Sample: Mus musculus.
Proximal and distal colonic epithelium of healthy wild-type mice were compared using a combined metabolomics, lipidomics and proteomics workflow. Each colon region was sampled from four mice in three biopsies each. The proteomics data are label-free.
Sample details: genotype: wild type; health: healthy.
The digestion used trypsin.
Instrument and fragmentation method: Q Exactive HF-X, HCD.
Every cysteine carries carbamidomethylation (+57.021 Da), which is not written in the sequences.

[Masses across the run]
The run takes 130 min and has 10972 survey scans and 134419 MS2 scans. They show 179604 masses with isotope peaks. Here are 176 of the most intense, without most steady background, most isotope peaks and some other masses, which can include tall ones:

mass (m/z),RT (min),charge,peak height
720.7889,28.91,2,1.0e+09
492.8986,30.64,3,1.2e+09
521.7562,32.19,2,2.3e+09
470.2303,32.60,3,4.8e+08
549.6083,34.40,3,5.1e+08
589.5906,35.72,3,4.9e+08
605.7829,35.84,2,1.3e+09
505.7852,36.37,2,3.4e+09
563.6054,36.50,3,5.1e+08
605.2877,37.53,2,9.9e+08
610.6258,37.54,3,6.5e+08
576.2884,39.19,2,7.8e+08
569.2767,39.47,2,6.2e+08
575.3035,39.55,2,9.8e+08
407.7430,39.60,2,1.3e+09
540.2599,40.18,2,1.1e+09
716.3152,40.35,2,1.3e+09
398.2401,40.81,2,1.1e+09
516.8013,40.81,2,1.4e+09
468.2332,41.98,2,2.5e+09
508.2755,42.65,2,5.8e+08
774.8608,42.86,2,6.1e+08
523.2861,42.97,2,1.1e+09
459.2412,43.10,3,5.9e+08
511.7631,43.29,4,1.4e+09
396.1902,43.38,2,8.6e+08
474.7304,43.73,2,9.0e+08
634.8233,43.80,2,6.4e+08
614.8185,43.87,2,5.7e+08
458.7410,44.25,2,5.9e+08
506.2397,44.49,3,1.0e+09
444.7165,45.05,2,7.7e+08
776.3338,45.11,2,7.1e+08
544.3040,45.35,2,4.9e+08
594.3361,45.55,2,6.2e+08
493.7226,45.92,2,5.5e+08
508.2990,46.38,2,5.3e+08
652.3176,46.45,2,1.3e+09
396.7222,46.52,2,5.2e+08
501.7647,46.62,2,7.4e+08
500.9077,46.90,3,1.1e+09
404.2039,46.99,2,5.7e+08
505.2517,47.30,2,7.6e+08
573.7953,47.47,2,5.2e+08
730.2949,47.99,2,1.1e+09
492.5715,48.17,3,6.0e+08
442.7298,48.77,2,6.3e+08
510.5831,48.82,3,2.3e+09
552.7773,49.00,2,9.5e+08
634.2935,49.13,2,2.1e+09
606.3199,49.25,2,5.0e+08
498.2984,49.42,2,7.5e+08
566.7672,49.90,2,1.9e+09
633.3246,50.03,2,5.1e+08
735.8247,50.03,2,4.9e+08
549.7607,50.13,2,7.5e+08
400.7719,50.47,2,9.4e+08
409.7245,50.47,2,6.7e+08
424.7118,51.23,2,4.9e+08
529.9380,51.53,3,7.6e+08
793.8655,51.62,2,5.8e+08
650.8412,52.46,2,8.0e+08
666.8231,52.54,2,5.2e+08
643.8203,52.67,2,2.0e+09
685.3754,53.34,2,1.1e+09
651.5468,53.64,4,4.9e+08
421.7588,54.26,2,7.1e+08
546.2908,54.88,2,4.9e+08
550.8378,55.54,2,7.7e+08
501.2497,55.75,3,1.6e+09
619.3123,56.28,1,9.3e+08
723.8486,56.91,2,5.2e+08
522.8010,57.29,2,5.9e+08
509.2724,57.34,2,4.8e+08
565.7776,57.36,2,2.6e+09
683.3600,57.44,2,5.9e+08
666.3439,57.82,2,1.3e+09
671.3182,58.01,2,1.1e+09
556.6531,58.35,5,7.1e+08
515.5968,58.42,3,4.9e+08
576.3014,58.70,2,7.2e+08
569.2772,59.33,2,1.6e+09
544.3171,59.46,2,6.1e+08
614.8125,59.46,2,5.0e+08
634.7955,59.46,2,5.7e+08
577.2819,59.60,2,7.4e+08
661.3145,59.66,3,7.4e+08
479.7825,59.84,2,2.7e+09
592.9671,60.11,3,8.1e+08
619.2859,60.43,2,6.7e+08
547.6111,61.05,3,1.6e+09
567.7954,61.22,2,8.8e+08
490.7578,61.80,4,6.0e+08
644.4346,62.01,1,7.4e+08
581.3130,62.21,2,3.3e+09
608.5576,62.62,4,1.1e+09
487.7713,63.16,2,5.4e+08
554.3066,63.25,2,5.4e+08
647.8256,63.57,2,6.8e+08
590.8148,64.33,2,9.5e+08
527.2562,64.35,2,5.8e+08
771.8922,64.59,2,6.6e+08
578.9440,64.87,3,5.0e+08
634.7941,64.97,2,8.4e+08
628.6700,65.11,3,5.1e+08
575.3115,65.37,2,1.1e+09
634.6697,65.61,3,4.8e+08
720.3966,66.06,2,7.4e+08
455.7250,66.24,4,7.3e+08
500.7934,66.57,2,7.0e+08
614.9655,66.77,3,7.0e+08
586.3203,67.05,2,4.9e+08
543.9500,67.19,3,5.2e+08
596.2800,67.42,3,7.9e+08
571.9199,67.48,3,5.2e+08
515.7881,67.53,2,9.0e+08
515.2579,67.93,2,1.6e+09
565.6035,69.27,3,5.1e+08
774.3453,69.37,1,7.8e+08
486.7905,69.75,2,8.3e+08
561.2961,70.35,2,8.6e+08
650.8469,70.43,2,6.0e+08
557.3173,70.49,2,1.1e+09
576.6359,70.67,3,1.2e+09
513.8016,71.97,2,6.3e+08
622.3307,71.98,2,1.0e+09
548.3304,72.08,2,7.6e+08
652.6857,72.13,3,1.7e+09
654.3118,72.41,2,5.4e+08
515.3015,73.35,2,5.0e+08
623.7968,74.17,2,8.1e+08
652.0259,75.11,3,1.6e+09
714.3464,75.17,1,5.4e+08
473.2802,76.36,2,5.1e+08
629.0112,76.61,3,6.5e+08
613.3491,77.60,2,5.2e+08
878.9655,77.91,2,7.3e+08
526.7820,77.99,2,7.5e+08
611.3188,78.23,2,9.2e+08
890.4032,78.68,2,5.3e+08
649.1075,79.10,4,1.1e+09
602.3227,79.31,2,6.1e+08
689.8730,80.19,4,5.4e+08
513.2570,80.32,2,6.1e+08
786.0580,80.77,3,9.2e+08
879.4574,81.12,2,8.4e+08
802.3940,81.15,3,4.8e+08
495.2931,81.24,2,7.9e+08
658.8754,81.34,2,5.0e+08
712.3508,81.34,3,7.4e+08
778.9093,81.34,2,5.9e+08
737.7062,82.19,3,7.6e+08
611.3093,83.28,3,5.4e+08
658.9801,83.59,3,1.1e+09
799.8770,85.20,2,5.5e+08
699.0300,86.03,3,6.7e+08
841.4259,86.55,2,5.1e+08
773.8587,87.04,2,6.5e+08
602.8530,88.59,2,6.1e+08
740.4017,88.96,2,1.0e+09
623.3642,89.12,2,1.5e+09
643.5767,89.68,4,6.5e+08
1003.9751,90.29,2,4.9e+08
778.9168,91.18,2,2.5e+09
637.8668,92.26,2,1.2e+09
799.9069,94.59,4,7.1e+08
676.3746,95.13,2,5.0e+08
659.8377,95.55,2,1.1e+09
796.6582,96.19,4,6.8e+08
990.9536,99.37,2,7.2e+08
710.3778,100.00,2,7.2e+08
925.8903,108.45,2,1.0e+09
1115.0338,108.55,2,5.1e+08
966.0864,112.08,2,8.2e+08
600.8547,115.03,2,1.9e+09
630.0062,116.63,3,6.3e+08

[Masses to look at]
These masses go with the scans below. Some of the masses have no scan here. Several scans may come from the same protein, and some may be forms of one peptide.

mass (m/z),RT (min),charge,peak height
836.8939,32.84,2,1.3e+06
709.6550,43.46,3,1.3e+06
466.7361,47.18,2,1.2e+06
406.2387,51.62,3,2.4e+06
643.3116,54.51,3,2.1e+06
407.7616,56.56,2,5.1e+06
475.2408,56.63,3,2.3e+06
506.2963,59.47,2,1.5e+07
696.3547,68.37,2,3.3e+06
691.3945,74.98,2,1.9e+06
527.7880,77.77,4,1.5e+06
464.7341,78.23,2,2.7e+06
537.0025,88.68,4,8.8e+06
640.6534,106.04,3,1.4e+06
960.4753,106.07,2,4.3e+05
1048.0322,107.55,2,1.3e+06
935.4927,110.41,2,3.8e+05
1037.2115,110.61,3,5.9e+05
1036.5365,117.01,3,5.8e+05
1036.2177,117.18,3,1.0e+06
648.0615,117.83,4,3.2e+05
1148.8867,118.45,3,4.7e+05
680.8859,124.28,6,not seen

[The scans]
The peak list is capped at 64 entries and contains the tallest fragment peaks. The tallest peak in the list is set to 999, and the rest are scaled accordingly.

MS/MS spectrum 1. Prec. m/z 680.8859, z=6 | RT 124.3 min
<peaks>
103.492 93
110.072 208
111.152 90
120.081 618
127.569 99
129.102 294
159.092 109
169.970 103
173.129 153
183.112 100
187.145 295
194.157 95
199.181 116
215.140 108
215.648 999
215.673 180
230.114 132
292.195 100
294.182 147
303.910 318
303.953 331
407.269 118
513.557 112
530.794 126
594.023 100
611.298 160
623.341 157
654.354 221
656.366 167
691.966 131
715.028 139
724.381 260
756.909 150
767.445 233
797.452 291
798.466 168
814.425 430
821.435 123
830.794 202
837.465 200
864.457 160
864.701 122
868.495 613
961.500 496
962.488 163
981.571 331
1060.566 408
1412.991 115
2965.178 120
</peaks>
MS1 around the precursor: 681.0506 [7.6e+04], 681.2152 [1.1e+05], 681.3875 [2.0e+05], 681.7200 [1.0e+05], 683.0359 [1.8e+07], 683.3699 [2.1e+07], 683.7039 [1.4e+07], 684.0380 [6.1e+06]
Peaks accounted for: none made
Top hit: unidentified
Some peaks fit a peptide that may have been co-isolated: KLEQDTVFVLANYILFK, 3+, precursor 681.05. Ions: y2 294.182, y3 407.269, y6 797.452, b7 814.425, y7 868.495, b8 961.500, y8 981.571, b9 1060.566

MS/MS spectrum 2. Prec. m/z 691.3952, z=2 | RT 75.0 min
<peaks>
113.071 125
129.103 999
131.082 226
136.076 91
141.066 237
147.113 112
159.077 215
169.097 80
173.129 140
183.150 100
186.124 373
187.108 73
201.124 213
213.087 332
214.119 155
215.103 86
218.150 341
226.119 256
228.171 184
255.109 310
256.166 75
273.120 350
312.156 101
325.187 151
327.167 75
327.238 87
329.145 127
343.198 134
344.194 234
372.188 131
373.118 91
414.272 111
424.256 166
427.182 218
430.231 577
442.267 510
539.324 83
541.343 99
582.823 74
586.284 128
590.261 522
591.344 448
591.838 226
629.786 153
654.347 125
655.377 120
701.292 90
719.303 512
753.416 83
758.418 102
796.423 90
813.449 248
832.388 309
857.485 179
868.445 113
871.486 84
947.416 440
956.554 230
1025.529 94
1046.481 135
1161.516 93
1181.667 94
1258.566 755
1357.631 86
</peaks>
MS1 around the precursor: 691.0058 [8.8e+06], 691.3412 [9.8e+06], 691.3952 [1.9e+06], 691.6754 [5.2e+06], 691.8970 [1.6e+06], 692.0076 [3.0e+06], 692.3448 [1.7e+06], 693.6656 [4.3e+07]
Peaks accounted for:
- 173.129: a2
- 201.124: b2
- 582.823: y10-17^2+
- 758.418: y6
- 857.485: y7
- 956.554: y8
- 1181.667: y10
Top hit: TVPQVVNVQELR [90%]
From: Nuclear pore complex protein Nup214 (Nup214, Q80U93)
Likely also present: GTNVDVKVPDVDLECPDAK, 3+, precursor 691.01. Ions: y1 147.113, b2 159.077, y2 218.150, b3 273.120, b4 372.188, y4 430.231, b6 586.284, y5 590.261, y6 719.303, b8 813.449, y7 832.388, y8 947.416, b10 1025.529, y9 1046.481, y10 1161.516, y11 1258.566, y12 1357.631

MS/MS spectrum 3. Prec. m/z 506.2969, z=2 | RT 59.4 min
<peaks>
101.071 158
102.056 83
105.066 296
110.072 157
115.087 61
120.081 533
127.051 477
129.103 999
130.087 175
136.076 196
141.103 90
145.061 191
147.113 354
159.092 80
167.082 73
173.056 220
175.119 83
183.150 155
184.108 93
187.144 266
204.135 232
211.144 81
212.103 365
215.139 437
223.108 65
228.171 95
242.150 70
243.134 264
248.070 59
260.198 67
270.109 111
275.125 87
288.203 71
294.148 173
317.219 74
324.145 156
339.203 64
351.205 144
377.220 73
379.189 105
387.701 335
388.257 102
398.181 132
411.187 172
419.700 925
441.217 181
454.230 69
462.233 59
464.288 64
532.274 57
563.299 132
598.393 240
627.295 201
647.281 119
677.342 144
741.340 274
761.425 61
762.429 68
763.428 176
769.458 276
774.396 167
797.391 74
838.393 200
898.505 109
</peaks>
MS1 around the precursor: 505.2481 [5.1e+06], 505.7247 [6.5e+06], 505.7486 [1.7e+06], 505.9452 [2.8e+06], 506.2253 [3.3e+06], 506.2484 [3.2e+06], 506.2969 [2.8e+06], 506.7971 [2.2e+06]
Peaks accounted for:
- 102.056: E immonium
- 129.103: y1-18
- 130.087: y1-17
- 147.113: y1
- 204.135: y2
- 215.139: a2
- 243.134: b2
- 317.219: y3
- 388.257: y4
- 598.393: y6
- 769.458: y8
- 898.505: y9
Top hit: LEGNPIALGK [99%]
From: Mimecan (Ogn, Q62000)
Likely also present: GDPNWFM[Oxidation]K, 2+, precursor 505.73. Ions: b2 173.056, b3 270.109, y2 294.148, y3 441.217, y4 627.295, y5 741.340, y6 838.393

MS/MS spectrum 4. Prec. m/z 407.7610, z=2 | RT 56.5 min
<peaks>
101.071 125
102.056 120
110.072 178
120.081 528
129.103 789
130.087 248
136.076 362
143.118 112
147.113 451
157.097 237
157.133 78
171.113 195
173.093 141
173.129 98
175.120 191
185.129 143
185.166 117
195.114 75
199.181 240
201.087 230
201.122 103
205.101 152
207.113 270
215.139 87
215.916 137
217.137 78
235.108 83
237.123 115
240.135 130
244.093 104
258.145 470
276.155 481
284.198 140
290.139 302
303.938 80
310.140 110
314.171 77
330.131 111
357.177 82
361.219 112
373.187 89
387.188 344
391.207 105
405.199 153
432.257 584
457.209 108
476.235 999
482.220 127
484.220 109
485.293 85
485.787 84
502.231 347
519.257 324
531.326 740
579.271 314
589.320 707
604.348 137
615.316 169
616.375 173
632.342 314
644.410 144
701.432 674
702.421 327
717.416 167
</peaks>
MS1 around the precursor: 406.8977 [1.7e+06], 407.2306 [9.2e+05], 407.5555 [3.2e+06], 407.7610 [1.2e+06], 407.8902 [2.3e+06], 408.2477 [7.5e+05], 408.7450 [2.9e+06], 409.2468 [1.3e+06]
Peaks accounted for:
- 143.118: a2
- 171.113: b2
- 175.120: y1
- 284.198: b3
- 432.257: y4
- 531.326: y5
- 644.410: y6
- 701.432: y7
Top hit: IGLVGLSR [99%]
From: Olfactory receptor (Or52ae9, Q0VBH3)

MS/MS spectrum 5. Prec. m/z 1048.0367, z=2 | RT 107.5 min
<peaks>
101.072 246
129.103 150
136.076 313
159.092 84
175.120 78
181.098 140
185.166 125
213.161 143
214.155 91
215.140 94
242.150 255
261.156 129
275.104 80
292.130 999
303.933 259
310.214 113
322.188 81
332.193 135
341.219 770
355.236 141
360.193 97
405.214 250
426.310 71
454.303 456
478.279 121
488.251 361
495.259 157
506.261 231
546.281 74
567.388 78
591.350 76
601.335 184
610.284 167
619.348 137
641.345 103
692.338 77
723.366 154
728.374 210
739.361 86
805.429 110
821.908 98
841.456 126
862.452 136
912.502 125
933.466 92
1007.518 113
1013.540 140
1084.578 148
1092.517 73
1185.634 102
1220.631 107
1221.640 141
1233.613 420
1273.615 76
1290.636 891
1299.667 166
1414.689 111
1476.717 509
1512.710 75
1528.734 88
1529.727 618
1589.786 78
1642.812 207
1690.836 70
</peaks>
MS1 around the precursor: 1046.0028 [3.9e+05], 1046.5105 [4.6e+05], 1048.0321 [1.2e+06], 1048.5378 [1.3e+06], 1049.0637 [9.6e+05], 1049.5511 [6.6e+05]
Peaks accounted for:
- 101.072: Q immonium
- 129.103: y1-18
- 136.076: Y immonium
- 159.092: W immonium
- 214.155: internal QI-28
- 215.140: internal IT
- 242.150: internal QI
- 261.156: y2
- 275.104: b2-17
- 292.130: b2
- 332.193: y3
- 341.219: internal NIL
- 405.214: b3
- 488.251: b4-18
- 495.259: y4
- 506.261: b4
- 591.350: a5
- 601.335: b5-18
- 610.284: y5
- 619.348: b5
- 723.366: y6
- 805.429: b6
- 862.452: b7
- 933.466: y8-17
- 1007.518: y9
- 1233.613: y11
- 1273.615: y12-17
- 1290.636: y12
- 1476.717: y13
- 1589.786: y14
- 1690.836: y15
Top hit: YQITLWGPEGNILDYANK [90%]
From: Alpha-N-acetylglucosaminidase (Naglu, O88325)

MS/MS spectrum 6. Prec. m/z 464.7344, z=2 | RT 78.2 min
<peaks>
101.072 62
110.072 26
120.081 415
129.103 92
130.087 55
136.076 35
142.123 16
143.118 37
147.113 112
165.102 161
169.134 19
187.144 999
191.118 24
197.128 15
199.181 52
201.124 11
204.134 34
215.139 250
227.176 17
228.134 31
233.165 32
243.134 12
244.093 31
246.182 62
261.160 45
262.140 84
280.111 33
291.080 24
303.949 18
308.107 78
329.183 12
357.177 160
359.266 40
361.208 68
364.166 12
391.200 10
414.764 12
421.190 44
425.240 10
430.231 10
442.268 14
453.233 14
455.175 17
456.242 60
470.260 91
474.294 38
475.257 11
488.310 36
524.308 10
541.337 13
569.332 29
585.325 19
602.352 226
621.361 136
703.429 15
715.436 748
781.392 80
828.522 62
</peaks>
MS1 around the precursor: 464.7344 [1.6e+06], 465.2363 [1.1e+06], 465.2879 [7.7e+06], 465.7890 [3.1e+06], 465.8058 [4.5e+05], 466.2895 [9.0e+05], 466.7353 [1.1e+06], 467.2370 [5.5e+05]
Peaks accounted for:
- 120.081: F immonium
- 129.103: y1-18
- 130.087: y1-17
- 147.113: y1
- 262.140: y2
- 280.111: a2
- 308.107: b2
- 361.208: y3
- 391.200: y6^2+
- 421.190: internal CFL
- 455.175: b3
- 474.294: y4
- 475.257: internal FLVD
- 621.361: y5
- 781.392: y6
Top hit: FCFLVDK [99%]
From: BAR/IMD domain-containing adapter protein 2-like 1 (Baiap2l1, Q9DBJ3)
Likely also present: TLINELVK, 2+, precursor 465.29. Ions: b2 215.139, y2 246.182, y3 359.266, b4 442.268, y4 488.310, y5 602.352, y6 715.436, y7 828.522

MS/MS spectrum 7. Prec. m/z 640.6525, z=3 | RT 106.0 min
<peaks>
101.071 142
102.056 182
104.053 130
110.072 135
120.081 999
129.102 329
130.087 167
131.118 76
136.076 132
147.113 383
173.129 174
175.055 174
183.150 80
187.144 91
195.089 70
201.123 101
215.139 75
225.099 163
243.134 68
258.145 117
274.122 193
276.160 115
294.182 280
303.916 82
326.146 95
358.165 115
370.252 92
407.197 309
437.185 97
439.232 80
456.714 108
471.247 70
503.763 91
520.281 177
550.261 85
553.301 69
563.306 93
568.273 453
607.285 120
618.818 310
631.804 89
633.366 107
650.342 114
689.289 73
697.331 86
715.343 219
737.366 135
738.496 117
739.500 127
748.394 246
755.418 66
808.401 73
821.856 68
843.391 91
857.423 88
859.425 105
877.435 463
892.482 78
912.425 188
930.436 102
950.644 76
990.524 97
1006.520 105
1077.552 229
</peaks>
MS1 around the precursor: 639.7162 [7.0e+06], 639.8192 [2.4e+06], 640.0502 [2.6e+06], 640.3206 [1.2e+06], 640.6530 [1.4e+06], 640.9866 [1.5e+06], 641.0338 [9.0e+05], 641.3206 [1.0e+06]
Peaks accounted for:
- 101.071: Q immonium
- 102.056: E immonium
- 104.053: M immonium
- 110.072: H immonium
- 120.081: F immonium
- 129.102: y1-18
- 130.087: y1-17
- 147.113: y1
- 173.129: internal SL-28
- 187.144: internal TL-28
- 201.123: internal SL
- 215.139: internal TL
- 225.099: b2
- 243.134: internal LE
- 258.145: y2-18
- 326.146: b3
- 407.197: y3
- 439.232: b4
- 456.714: b8-18^2+
- 471.247: internal LEDL
- 520.281: y4
- 550.261: b5-18
- 568.273: b5
- 633.366: y5
- 697.331: b6-18
- 715.343: b6
- 748.394: y6
- 859.425: y7-18
- 877.435: y7
- 912.425: b8-18
- 930.436: b8
- 990.524: y8
- 1077.552: y9
Top hit: SHTLEFQSLEDLIMEK [99%]
From: LRAT domain containing 1 (Lratd2, D3YXJ5)

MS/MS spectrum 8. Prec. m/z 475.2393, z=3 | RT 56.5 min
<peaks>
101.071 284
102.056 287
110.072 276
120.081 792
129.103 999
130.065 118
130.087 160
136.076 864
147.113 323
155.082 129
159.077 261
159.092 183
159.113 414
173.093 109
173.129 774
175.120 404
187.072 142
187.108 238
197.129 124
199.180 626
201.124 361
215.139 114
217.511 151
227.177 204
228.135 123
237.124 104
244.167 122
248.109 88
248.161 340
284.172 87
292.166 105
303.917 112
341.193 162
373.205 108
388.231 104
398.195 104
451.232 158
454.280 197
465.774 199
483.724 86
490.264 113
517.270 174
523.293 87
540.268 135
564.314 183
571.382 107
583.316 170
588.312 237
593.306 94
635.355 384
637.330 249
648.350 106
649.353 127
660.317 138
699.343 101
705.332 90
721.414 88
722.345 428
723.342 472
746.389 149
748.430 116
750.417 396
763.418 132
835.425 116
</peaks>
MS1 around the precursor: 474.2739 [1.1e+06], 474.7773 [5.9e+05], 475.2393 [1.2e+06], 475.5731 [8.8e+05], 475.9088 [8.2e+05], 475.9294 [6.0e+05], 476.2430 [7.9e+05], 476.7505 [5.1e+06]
Peaks accounted for:
- 102.056: a1
- 110.072: H immonium
- 129.103: y1-18
- 130.087: y1-17
- 136.076: Y immonium
- 147.113: y1
- 159.092: W immonium
- 173.093: a2
- 284.172: y2
- 292.166: y5^2+
- 341.193: y3
- 454.280: y4
- 583.316: y5
- 660.317: b5-18
- 746.389: y6
Top hit: EAYKWYELGHK [99%]
From: Aspartyl/asparaginyl beta-hydroxylase (Asph, Q8BSY0)

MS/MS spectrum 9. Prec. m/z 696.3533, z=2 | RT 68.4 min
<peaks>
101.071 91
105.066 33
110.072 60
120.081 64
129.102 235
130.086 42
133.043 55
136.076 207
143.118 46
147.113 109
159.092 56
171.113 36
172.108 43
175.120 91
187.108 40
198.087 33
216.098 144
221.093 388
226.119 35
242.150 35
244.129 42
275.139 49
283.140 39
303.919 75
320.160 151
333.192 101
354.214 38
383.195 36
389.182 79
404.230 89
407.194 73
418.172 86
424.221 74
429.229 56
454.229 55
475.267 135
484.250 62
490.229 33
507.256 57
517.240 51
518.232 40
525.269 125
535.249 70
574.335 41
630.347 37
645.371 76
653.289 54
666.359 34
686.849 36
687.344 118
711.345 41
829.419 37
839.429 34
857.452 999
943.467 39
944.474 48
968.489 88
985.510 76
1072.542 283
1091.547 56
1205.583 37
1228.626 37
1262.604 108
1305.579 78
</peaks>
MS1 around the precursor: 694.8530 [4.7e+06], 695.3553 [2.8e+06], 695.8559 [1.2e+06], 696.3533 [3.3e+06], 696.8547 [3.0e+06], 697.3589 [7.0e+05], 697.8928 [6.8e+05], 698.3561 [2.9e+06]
Peaks accounted for:
- 101.071: Q immonium
- 129.102: y1-18
- 130.086: y1-17
- 136.076: Y immonium
- 143.118: internal AV-28
- 147.113: y1
- 159.092: W immonium
- 171.113: internal AV
- 187.108: internal VS
- 198.087: internal SQ-18
- 216.098: internal SQ
- 221.093: b2
- 226.119: internal QP
- 242.150: internal AVA
- 244.129: internal GVS
- 320.160: b3
- 333.192: y2
- 383.195: internal PDAV
- 389.182: b4-18
- 404.230: y3
- 407.194: b4
- 429.229: y8^2+
- 454.229: internal PDAVA
- 475.267: y4
- 484.250: y9-18^2+
- 507.256: a5
- 517.240: b5-18
- 525.269: internal PDAVAA
- 535.249: b5
- 574.335: y5
- 645.371: y6
- 687.344: p-18^2+
- 857.452: y8
- 968.489: y9-17
- 985.510: y9
- 1072.542: y10
- 1228.626: y12
Top hit: YGVSQPDAVAAWK [99%]
From: Alpha-N-acetylglucosaminidase (Naglu, O88325)

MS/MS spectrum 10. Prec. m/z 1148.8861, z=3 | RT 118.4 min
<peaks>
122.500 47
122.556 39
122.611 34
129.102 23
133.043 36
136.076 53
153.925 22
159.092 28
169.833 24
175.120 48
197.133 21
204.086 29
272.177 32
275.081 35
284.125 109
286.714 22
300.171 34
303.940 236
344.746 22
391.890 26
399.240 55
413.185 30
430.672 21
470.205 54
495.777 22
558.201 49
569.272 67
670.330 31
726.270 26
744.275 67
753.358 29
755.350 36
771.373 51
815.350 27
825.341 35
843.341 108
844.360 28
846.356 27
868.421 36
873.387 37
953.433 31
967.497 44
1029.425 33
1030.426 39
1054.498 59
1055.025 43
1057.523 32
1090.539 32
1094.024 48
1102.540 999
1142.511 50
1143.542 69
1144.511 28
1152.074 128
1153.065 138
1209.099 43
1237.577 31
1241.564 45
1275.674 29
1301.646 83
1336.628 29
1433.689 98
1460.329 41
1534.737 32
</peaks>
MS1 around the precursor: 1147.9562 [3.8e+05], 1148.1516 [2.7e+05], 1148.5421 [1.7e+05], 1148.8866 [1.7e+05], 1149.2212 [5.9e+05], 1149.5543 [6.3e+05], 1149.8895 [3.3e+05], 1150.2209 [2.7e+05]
Peaks accounted for:
- 133.043: C(cam) immonium
- 136.076: Y immonium
- 159.092: W immonium
- 175.120: y1
- 272.177: internal WI-28
- 275.081: b3
- 284.125: internal PAD
- 300.171: internal WI
- 399.240: internal VWI
- 413.185: internal PPMS
- 470.205: internal PADW
- 558.201: b6
- 569.272: internal PADWV
- 726.270: b7-18
- 744.275: b7
- 755.350: internal PADWVW
- 815.350: a8
- 825.341: b8-18
- 843.341: b8
- 953.433: y7
- 1029.425: b9
- 1030.426: b9 isotope
- 1057.523: y27^3+
- 1094.024: y19-17^2+
- 1102.540: y19^2+
- 1142.511: b10
- 1143.542: y20-17^2+
- 1152.074: y20^2+
- 1237.577: y9
- 1241.564: b11
- 1301.646: y22^2+
- 1336.628: y10
- 1433.689: y11
- 1534.737: y12
Top hit: GGCPADWVWIVPPMSGSITPVFHQEMLNYR [90%]
From: Nitric oxide synthase 1 (Nos1, Q9Z0J4)

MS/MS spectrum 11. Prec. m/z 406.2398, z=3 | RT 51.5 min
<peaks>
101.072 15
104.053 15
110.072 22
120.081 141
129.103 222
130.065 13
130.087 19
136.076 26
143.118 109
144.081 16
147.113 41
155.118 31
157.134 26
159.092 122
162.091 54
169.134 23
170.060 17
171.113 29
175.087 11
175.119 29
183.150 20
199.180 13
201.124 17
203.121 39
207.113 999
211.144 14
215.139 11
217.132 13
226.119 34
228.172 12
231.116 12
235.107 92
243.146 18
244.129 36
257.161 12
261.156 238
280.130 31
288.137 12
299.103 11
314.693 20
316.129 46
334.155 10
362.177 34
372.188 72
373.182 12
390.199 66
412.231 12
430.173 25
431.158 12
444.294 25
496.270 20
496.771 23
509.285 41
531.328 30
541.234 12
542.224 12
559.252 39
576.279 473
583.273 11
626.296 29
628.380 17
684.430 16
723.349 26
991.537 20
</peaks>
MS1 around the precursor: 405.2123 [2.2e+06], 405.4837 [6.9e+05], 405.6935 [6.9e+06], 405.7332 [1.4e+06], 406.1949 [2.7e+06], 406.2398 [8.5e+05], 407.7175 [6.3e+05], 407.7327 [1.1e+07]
Peaks accounted for:
- 136.076: Y immonium
- 175.119: y1
- 243.146: b4-17^2+
- 257.161: y2-17
- 314.693: y6^2+
- 372.188: b3-17
- 444.294: y4
- 531.328: y5
- 628.380: y6
Top hit: YKPLSPSAVVR [90%]
From: LRAT domain containing 1 (Lratd2, D3YXJ5)

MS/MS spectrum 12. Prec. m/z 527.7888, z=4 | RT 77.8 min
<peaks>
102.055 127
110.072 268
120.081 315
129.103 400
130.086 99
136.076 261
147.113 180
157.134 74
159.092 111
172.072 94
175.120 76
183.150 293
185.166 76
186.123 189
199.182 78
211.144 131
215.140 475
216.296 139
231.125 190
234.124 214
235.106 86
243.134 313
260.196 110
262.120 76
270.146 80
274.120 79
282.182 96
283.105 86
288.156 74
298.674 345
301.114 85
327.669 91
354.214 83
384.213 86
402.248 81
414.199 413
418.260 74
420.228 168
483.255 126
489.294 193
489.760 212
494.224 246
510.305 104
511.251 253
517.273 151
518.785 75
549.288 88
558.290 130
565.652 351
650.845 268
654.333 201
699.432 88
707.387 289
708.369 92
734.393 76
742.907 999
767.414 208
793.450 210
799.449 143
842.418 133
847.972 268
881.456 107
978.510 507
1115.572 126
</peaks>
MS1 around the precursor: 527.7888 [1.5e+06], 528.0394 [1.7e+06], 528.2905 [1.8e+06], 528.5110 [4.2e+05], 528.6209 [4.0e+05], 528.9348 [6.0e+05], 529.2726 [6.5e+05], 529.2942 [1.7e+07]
Peaks accounted for:
- 102.055: E immonium
- 110.072: H immonium
- 120.081: F immonium
- 129.103: y1-18
- 130.086: y1-17
- 147.113: y1
- 172.072: internal GN
- 183.150: internal PI-28
- 186.123: internal GK
- 211.144: internal PI
- 215.140: a2
- 235.106: internal SF
- 243.134: b2
- 260.196: y2
- 274.120: internal IC
- 282.182: internal PIA
- 283.105: internal EGN-18
- 301.114: internal EGN
- 384.213: y6^2+
- 414.199: b4
- 420.228: y3
- 483.255: a5
- 489.760: y8^2+
- 494.224: b5-17
- 511.251: b5
- 549.288: y9-18^2+
- 558.290: y9^2+
- 565.652: y15^3+
- 650.845: y11^2+
- 707.387: y12^2+
- 734.393: y13-17^2+
- 742.907: y13^2+
- 767.414: y6
- 799.449: y14^2+
- 847.972: y15^2+
- 881.456: y7
- 978.510: y8
- 1115.572: y9
Top hit: LEGNPIALGKHPNSFICLK [99%]
From: Mimecan (Ogn, Q62000)

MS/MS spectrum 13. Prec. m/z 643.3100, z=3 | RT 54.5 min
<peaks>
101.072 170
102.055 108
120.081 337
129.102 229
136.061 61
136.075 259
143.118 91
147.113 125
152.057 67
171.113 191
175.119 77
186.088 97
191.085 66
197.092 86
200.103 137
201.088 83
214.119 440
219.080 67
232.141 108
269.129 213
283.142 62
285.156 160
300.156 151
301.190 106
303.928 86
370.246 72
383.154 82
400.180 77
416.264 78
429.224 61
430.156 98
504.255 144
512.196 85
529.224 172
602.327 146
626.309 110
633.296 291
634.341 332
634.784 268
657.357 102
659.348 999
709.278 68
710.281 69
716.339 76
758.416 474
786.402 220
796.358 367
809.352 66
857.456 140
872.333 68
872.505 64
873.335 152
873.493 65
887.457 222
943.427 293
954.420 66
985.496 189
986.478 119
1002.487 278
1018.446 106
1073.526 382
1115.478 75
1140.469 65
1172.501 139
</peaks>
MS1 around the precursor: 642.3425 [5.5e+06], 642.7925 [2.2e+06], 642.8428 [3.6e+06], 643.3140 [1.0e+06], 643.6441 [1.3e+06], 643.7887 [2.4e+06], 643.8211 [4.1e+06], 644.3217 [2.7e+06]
Peaks accounted for:
- 101.072: Q immonium
- 102.055: E immonium
- 120.081: F immonium
- 136.075: Y immonium
- 175.119: y1
- 370.246: b4
- 429.224: b9^2+
- 504.255: y4
- 633.296: y5
- 657.357: b7
- 786.402: b8
- 796.358: y6
- 943.427: y7
- 985.496: b10
Top hit: KAAVSEAEAQFYEQNSR [99%]
From: Alpha-N-acetylglucosaminidase (Naglu, O88325)
Likely also present: VNADEVGGEALGR, 2+, precursor 643.82. Ions: b2 214.119, y2 232.141, b3 285.156, y4 416.264, b5 529.224, y6 602.327, y7 659.348, y8 758.416, y9 887.457, y10 1002.487, y11 1073.526

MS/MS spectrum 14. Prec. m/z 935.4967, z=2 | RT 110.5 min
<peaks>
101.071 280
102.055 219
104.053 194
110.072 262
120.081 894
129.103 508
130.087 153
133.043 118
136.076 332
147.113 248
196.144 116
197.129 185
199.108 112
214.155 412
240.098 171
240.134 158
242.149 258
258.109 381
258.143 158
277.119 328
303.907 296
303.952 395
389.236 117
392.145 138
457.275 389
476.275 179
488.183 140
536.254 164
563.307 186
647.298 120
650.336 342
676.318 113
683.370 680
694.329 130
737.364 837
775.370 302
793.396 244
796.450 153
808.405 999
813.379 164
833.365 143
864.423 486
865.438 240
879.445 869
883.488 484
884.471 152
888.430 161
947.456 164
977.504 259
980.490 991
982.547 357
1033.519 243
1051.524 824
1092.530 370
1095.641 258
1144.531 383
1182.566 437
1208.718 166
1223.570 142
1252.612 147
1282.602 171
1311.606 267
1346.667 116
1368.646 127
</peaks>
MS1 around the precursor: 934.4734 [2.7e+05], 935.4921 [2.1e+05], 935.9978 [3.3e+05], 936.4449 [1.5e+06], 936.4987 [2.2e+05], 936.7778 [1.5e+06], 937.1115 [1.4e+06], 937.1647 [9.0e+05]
Peaks accounted for:
- 102.055: E immonium
- 104.053: M immonium
- 129.103: y1-18
- 130.087: y1-17
- 133.043: C(cam) immonium
- 147.113: y1
- 457.275: y5
- 683.370: y7
- 796.450: y8
- 883.488: y9
- 888.430: b8
- 982.547: y10
- 1095.641: y11
- 1208.718: y12
Top hit: ACEGLMLLVSLPEPAAAK [90%]
From: FHF complex subunit HOOK interacting protein 2A (Fhip2a, Q8CDM8)
Likely also present: EKLCYVALDFEQEMATAASSSSLEK, 3+, precursor 936.44. Ions: b2 258.143, y3 389.236, y6 650.336, y7 737.364, y8 808.405, b7 864.423, y9 879.445, b8 977.504, y10 980.490, y11 1051.524, b9 1092.530, y12 1182.566, y13 1311.606, b11 1368.646

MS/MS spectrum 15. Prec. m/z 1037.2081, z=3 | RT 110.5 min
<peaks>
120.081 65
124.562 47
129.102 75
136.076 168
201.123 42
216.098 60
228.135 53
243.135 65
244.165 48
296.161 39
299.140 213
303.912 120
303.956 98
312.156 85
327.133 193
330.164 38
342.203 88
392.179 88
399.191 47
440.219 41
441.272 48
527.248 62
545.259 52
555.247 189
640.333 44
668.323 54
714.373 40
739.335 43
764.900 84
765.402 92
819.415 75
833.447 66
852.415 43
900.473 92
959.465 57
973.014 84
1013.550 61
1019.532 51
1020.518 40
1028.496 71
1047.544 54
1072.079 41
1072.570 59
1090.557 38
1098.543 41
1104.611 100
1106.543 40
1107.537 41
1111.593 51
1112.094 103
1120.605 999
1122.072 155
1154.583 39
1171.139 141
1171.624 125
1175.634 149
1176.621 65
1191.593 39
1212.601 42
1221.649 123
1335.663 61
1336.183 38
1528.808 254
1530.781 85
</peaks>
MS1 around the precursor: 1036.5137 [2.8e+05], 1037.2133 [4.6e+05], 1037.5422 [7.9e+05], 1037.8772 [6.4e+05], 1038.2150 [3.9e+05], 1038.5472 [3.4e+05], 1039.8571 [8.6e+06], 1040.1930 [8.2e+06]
Peaks accounted for:
- 120.081: F immonium
- 129.102: y1-18
- 136.076: Y immonium
- 201.123: internal SL
- 216.098: internal TN
- 296.161: internal TPP
- 299.140: a2
- 312.156: internal DIT-18
- 327.133: b2
- 330.164: internal DIT
- 342.203: internal LDI
- 392.179: internal YLD
- 440.219: b3
- 527.248: a4
- 555.247: b4
- 640.333: a5
- 668.323: b5
- 819.415: y7
- 852.415: b7-18
- 973.014: y17^2+
- 1019.532: y9
- 1072.079: y19^2+
- 1072.570: y10-18
- 1090.557: y10
- 1111.593: y20-18^2+
- 1112.094: y20-17^2+
- 1120.605: y20^2+
- 1171.139: y21^2+
- 1221.649: y22^2+
Top hit: YYLDITTPPTPLQLQQFASLATNEKEK [90%]
From: Nitric oxide synthase 1 (Nos1, Q9Z0J4)

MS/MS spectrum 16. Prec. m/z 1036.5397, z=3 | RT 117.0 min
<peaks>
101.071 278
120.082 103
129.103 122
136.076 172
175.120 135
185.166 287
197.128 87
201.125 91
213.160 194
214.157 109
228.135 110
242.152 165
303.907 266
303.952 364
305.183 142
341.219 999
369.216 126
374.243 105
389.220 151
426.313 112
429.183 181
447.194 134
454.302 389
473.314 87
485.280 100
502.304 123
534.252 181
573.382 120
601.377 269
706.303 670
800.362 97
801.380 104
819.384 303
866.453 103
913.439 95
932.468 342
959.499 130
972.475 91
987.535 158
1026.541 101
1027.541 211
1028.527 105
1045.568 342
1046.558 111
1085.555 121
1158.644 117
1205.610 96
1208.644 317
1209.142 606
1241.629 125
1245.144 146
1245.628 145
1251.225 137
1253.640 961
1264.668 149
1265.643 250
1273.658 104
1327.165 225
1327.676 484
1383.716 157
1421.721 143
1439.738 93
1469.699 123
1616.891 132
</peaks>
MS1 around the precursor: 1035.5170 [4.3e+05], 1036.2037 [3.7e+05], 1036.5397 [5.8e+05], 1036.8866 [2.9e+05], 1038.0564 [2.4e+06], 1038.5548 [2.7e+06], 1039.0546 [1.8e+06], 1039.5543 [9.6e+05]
Peaks accounted for:
- 101.071: Q immonium
- 120.082: F immonium
- 129.103: y1-18
- 136.076: Y immonium
- 185.166: a2
- 201.125: y2-17
- 213.160: b2
- 214.157: internal QL-28
- 228.135: internal VQ
- 242.152: internal QL
- 305.183: y3
- 341.219: b3
- 389.220: internal QLF
- 454.302: b4
- 534.252: y5
- 601.377: b5
- 706.303: y7
- 801.380: y8-18
- 819.384: y8
- 932.468: y9
- 1027.541: y10-18
- 1028.527: y10-17
- 1045.568: y10
- 1085.555: b10-17
- 1253.640: y24^2+
- 1265.643: y12
- 1327.165: y25^2+
- 1327.676: y25^2+ isotope
- 1383.716: y26^2+
- 1421.721: y14
Top hit: LVQLFPSDTTLKNDLGVGYLLLGDNDSAK at M+1 [60%] or LVQLFPSDTTLKN[Deamidated]DLGVGYLLLGDNDSAK [20%]
The extra dalton could be deamidation or an isotope peak.
From: Aspartyl/asparaginyl beta-hydroxylase (Asph, Q8BSY0)

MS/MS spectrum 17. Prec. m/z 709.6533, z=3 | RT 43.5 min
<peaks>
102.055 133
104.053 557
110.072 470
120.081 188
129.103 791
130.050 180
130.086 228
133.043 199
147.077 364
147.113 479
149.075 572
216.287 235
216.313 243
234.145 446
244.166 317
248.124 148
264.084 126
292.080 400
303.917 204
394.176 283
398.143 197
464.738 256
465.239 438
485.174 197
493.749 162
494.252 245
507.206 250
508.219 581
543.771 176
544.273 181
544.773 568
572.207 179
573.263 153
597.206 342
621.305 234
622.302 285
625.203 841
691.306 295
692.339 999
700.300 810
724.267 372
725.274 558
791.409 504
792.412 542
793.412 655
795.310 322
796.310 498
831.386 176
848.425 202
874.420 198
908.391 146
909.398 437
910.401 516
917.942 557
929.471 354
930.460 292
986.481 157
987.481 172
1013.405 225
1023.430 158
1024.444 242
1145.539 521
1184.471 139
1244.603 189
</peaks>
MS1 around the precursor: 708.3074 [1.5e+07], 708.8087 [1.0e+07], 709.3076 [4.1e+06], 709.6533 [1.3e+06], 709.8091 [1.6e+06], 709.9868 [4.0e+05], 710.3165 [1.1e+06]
Peaks accounted for:
- 102.055: E immonium
- 104.053: M immonium
- 129.103: y1-18
- 130.086: y1-17
- 133.043: C(cam) immonium
- 147.113: y1
- 244.166: y2
- 264.084: a2
- 292.080: b2
- 465.239: y8^2+
- 874.420: y16^2+
- 917.942: y17^2+
- 929.471: y8
- 1145.539: y10
- 1244.603: y11
Top hit: MCSSSDTLVSEGEENQKPK at M+1 [90%]
From: Protein FAM83B (Fam83b, Q0VBM2)

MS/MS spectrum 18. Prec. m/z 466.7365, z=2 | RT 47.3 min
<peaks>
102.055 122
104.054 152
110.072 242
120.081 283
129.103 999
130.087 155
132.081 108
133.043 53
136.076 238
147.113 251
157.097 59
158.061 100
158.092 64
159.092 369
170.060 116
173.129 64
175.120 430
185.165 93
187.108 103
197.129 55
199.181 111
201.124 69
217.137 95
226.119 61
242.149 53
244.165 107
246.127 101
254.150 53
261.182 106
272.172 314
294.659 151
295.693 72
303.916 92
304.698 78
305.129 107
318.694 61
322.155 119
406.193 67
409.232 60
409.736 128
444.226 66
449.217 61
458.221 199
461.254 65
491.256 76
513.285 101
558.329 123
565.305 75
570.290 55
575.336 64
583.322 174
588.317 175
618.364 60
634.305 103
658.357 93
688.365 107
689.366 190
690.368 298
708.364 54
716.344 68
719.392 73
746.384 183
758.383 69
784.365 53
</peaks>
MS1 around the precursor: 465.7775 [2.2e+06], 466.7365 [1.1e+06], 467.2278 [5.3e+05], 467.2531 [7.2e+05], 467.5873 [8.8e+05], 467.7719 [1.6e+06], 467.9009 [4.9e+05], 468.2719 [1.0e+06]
Against scan 8, this peptide measures about 491.24 Da lighter. Shared peaks include that scan's y1, y5 and y6.
Peaks accounted for:
- 102.055: E immonium
- 110.072: H immonium
- 129.103: y1-18
- 130.087: y1-17
- 136.076: Y immonium
- 147.113: y1
- 159.092: W immonium
- 322.155: a2
- 458.221: p-17^2+
- 565.305: y5-18
- 583.322: y5
- 746.384: y6
Top hit: WYELGHK [95%]
From: Aspartyl/asparaginyl beta-hydroxylase (Asph, Q8BSY0)

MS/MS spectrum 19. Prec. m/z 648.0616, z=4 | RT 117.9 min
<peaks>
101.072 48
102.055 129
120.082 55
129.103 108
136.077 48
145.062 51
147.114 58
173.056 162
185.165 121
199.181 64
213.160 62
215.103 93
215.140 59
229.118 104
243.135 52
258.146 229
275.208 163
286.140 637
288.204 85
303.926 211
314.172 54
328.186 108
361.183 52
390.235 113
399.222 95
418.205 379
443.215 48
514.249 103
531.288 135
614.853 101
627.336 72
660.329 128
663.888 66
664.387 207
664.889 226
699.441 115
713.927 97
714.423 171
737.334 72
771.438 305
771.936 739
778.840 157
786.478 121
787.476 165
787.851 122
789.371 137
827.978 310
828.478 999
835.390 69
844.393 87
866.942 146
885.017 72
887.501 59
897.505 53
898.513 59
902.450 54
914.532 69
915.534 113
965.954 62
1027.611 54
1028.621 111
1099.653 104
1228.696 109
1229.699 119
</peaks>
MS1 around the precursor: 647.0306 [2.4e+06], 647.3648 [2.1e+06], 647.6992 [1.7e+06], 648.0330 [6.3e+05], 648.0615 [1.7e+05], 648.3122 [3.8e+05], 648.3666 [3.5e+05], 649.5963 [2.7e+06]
Peaks accounted for:
- 102.055: E immonium
- 120.082: F immonium
- 136.077: Y immonium
- 361.183: y3
- 418.205: y4
- 443.215: y8-17^2+
- 531.288: y5
- 660.329: y6
- 737.334: b13^2+
- 778.840: b14-18^2+
- 787.851: b14^2+
- 789.371: y7
- 835.390: b15-18^2+
- 844.393: b15^2+
- 902.450: y8
Top hit: AYPHFCAFGHAVDTLLEELGGER [90%]
From: Nitric oxide synthase 1 (Nos1, Q9Z0J4)
Likely also present: DGLLDVVEALQSPLVDKK, 3+, precursor 647.03. Ions: y1 147.114, b2 173.056, y2 275.208, b3 286.140, y3 390.235, b4 399.222, b5 514.249, y6 699.441, y8 914.532, y9 1027.611

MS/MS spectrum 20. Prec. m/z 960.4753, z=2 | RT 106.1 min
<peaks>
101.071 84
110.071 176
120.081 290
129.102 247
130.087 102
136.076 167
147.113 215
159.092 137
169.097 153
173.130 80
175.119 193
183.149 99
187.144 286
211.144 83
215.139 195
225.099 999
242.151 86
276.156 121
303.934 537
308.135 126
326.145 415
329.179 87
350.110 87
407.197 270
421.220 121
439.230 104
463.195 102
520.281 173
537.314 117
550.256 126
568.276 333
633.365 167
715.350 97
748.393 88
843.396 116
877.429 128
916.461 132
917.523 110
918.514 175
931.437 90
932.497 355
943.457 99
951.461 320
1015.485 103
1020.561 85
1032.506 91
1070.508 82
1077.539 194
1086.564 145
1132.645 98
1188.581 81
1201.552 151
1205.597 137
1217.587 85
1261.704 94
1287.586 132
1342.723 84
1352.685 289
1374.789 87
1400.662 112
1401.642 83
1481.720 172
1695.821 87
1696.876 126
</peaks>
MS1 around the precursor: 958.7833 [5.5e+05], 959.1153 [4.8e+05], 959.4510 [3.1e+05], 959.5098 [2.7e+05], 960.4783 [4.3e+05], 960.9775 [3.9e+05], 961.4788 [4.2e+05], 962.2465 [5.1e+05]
The same neutral mass as scan 7, at another charge and at about the same time. Recurring here: that scan's b6, y1, y3, y4, y5, y6, y7 and y9.
Peaks accounted for:
- 101.071: Q immonium
- 110.071: H immonium
- 120.081: F immonium
- 129.102: y1-18
- 130.087: y1-17
- 147.113: y1
- 187.144: internal TL-28
- 215.139: internal TL
- 225.099: b2
- 276.156: y2
- 308.135: b3-18
- 326.145: b3
- 407.197: y3
- 421.220: b4-18
- 439.230: b4
- 520.281: y4
- 550.256: b5-18
- 568.276: b5
- 633.365: y5
- 715.350: b6
- 748.393: y6
- 843.396: b7
- 877.429: y7
- 951.461: p-18^2+
- 1077.539: y9
- 1188.581: y10-17
- 1205.597: y10
- 1287.586: b11
- 1352.685: y11
- 1400.662: b12
- 1481.720: y12
- 1695.821: y14
Top hit: SHTLEFQSLEDLIMEK [99%]
From: LRAT domain containing 1 (Lratd2, D3YXJ5)

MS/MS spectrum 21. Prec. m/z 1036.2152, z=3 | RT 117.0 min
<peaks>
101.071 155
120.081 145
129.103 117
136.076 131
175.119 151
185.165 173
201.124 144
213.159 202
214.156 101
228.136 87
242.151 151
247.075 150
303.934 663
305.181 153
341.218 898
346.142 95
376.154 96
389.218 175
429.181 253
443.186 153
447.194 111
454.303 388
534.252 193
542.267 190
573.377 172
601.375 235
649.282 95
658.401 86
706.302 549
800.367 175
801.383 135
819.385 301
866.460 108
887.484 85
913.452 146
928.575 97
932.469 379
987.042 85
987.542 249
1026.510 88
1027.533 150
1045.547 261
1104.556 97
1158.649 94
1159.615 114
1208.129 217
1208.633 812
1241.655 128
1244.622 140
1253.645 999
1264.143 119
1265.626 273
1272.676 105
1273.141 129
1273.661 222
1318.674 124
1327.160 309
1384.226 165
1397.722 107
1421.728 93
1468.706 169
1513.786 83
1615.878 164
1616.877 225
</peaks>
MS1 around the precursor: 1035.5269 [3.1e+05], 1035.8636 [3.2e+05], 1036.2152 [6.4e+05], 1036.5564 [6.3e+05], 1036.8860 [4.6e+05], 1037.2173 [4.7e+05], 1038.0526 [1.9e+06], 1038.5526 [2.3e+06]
Peaks accounted for:
- 101.071: Q immonium
- 120.081: F immonium
- 129.103: y1-18
- 136.076: Y immonium
- 185.165: a2
- 201.124: y2-17
- 213.159: b2
- 214.156: internal QL-28
- 228.136: internal VQ
- 242.151: internal QL
- 305.181: y3
- 341.218: b3
- 389.218: internal QLF
- 454.303: b4
- 534.252: y5
- 573.377: a5
- 601.375: b5
- 649.282: y6
- 706.302: y7
- 801.383: y8-18
- 819.385: y8
- 932.469: y9
- 1027.533: y10-18
- 1045.547: y10
- 1208.633: y11
- 1244.622: y24-18^2+
- 1253.645: y24^2+
- 1265.626: y12
- 1318.674: y25-17^2+
- 1327.160: y25^2+
- 1421.728: y14
Top hit: LVQLFPSDTTLKNDLGVGYLLLGDNDSAK [99%]
From: Aspartyl/asparaginyl beta-hydroxylase (Asph, Q8BSY0)

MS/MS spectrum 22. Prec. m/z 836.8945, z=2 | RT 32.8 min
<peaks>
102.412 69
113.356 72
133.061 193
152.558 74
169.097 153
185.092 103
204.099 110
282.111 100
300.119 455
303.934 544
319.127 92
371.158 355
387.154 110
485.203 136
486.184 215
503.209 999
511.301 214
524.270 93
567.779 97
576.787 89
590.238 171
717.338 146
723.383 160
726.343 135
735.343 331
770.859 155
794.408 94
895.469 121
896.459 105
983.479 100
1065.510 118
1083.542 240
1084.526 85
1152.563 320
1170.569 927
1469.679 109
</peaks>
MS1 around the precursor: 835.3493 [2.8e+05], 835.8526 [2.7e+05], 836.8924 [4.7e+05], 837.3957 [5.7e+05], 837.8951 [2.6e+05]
Peaks accounted for:
- 133.061: y1
- 169.097: b2
- 185.092: internal SP
- 204.099: y2
- 300.119: internal PSD
- 319.127: y3
- 371.158: internal PSDA
- 387.154: internal SPSD
- 485.203: y5-18
- 486.184: y5-17
- 503.209: y5
- 511.301: b5
- 576.787: b12-18^2+
- 590.238: y6
- 723.383: b7
- 726.343: b15-18^2+
- 735.343: b15^2+
- 770.859: b16^2+
- 794.408: b8
- 895.469: b9
- 1083.542: b11
- 1152.563: b12-18
- 1170.569: b12
- 1469.679: b15
Top hit: APVSRPDATSTSPSDAN [99%]
From: BAR/IMD domain-containing adapter protein 2-like 1 (Baiap2l1, Q9DBJ3)

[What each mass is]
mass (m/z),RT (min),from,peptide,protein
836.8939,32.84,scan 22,APVSRPDATSTSPSDAN,Baiap2l1
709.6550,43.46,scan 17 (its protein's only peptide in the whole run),MCSSSDTLVSEGEENQKPK at M+1,Fam83b (rests on one peptide)
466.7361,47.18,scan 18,WYELGHK,Asph
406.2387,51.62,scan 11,YKPLSPSAVVR,Lratd2
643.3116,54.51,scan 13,KAAVSEAEAQFYEQNSR,Naglu
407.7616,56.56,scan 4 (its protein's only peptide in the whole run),IGLVGLSR,Or52ae9 (rests on one peptide)
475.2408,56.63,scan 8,EAYKWYELGHK,Asph
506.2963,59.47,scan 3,LEGNPIALGK,Ogn
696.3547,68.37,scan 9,YGVSQPDAVAAWK,Naglu
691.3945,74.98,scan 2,TVPQVVNVQELR,Nup214
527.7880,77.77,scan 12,LEGNPIALGKHPNSFICLK,Ogn
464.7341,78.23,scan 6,FCFLVDK,Baiap2l1
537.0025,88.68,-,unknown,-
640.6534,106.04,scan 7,SHTLEFQSLEDLIMEK,Lratd2
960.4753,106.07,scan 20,SHTLEFQSLEDLIMEK,Lratd2
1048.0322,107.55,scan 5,YQITLWGPEGNILDYANK,Naglu
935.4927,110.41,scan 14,ACEGLMLLVSLPEPAAAK,Fhip2a
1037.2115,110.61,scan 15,YYLDITTPPTPLQLQQFASLATNEKEK,Nos1
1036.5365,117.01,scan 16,LVQLFPSDTTLKNDLGVGYLLLGDNDSAK at M+1 (uncertain),Asph
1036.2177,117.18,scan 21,LVQLFPSDTTLKNDLGVGYLLLGDNDSAK,Asph
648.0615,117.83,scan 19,AYPHFCAFGHAVDTLLEELGGER,Nos1
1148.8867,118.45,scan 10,GGCPADWVWIVPPMSGSITPVFHQEMLNYR,Nos1
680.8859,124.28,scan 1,unknown,-

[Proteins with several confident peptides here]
- Scans 3 and 12: 2 peptides of Mimecan (Ogn, Q62000). These scans cover residues 272-290 of its 298 residues.
- Scans 5, 9 and 13: 3 peptides of Alpha-N-acetylglucosaminidase (Naglu, O88325). These scans cover residues 481-493 and 625-659 of its 739 residues.
- Scans 6 and 22: 2 peptides of BAR/IMD domain-containing adapter protein 2-like 1 (Baiap2l1, Q9DBJ3). These scans cover residues 193-199 and 465-481 of its 514 residues.
- Scans 7, 11 and 20: 2 peptides of LRAT domain containing 1 (Lratd2, D3YXJ5). These scans cover residues 173-183 and 239-254 of its 310 residues.
- Scans 8, 16, 18 and 21: 3 peptides of Aspartyl/asparaginyl beta-hydroxylase (Asph, Q8BSY0). These scans cover residues 429-457 and 525-535 of its 741 residues.
- Scans 10, 15 and 19: 3 peptides of Nitric oxide synthase 1 (Nos1, Q9Z0J4). These scans cover residues 670-699, 888-910 and 1096-1122 of its 1429 residues.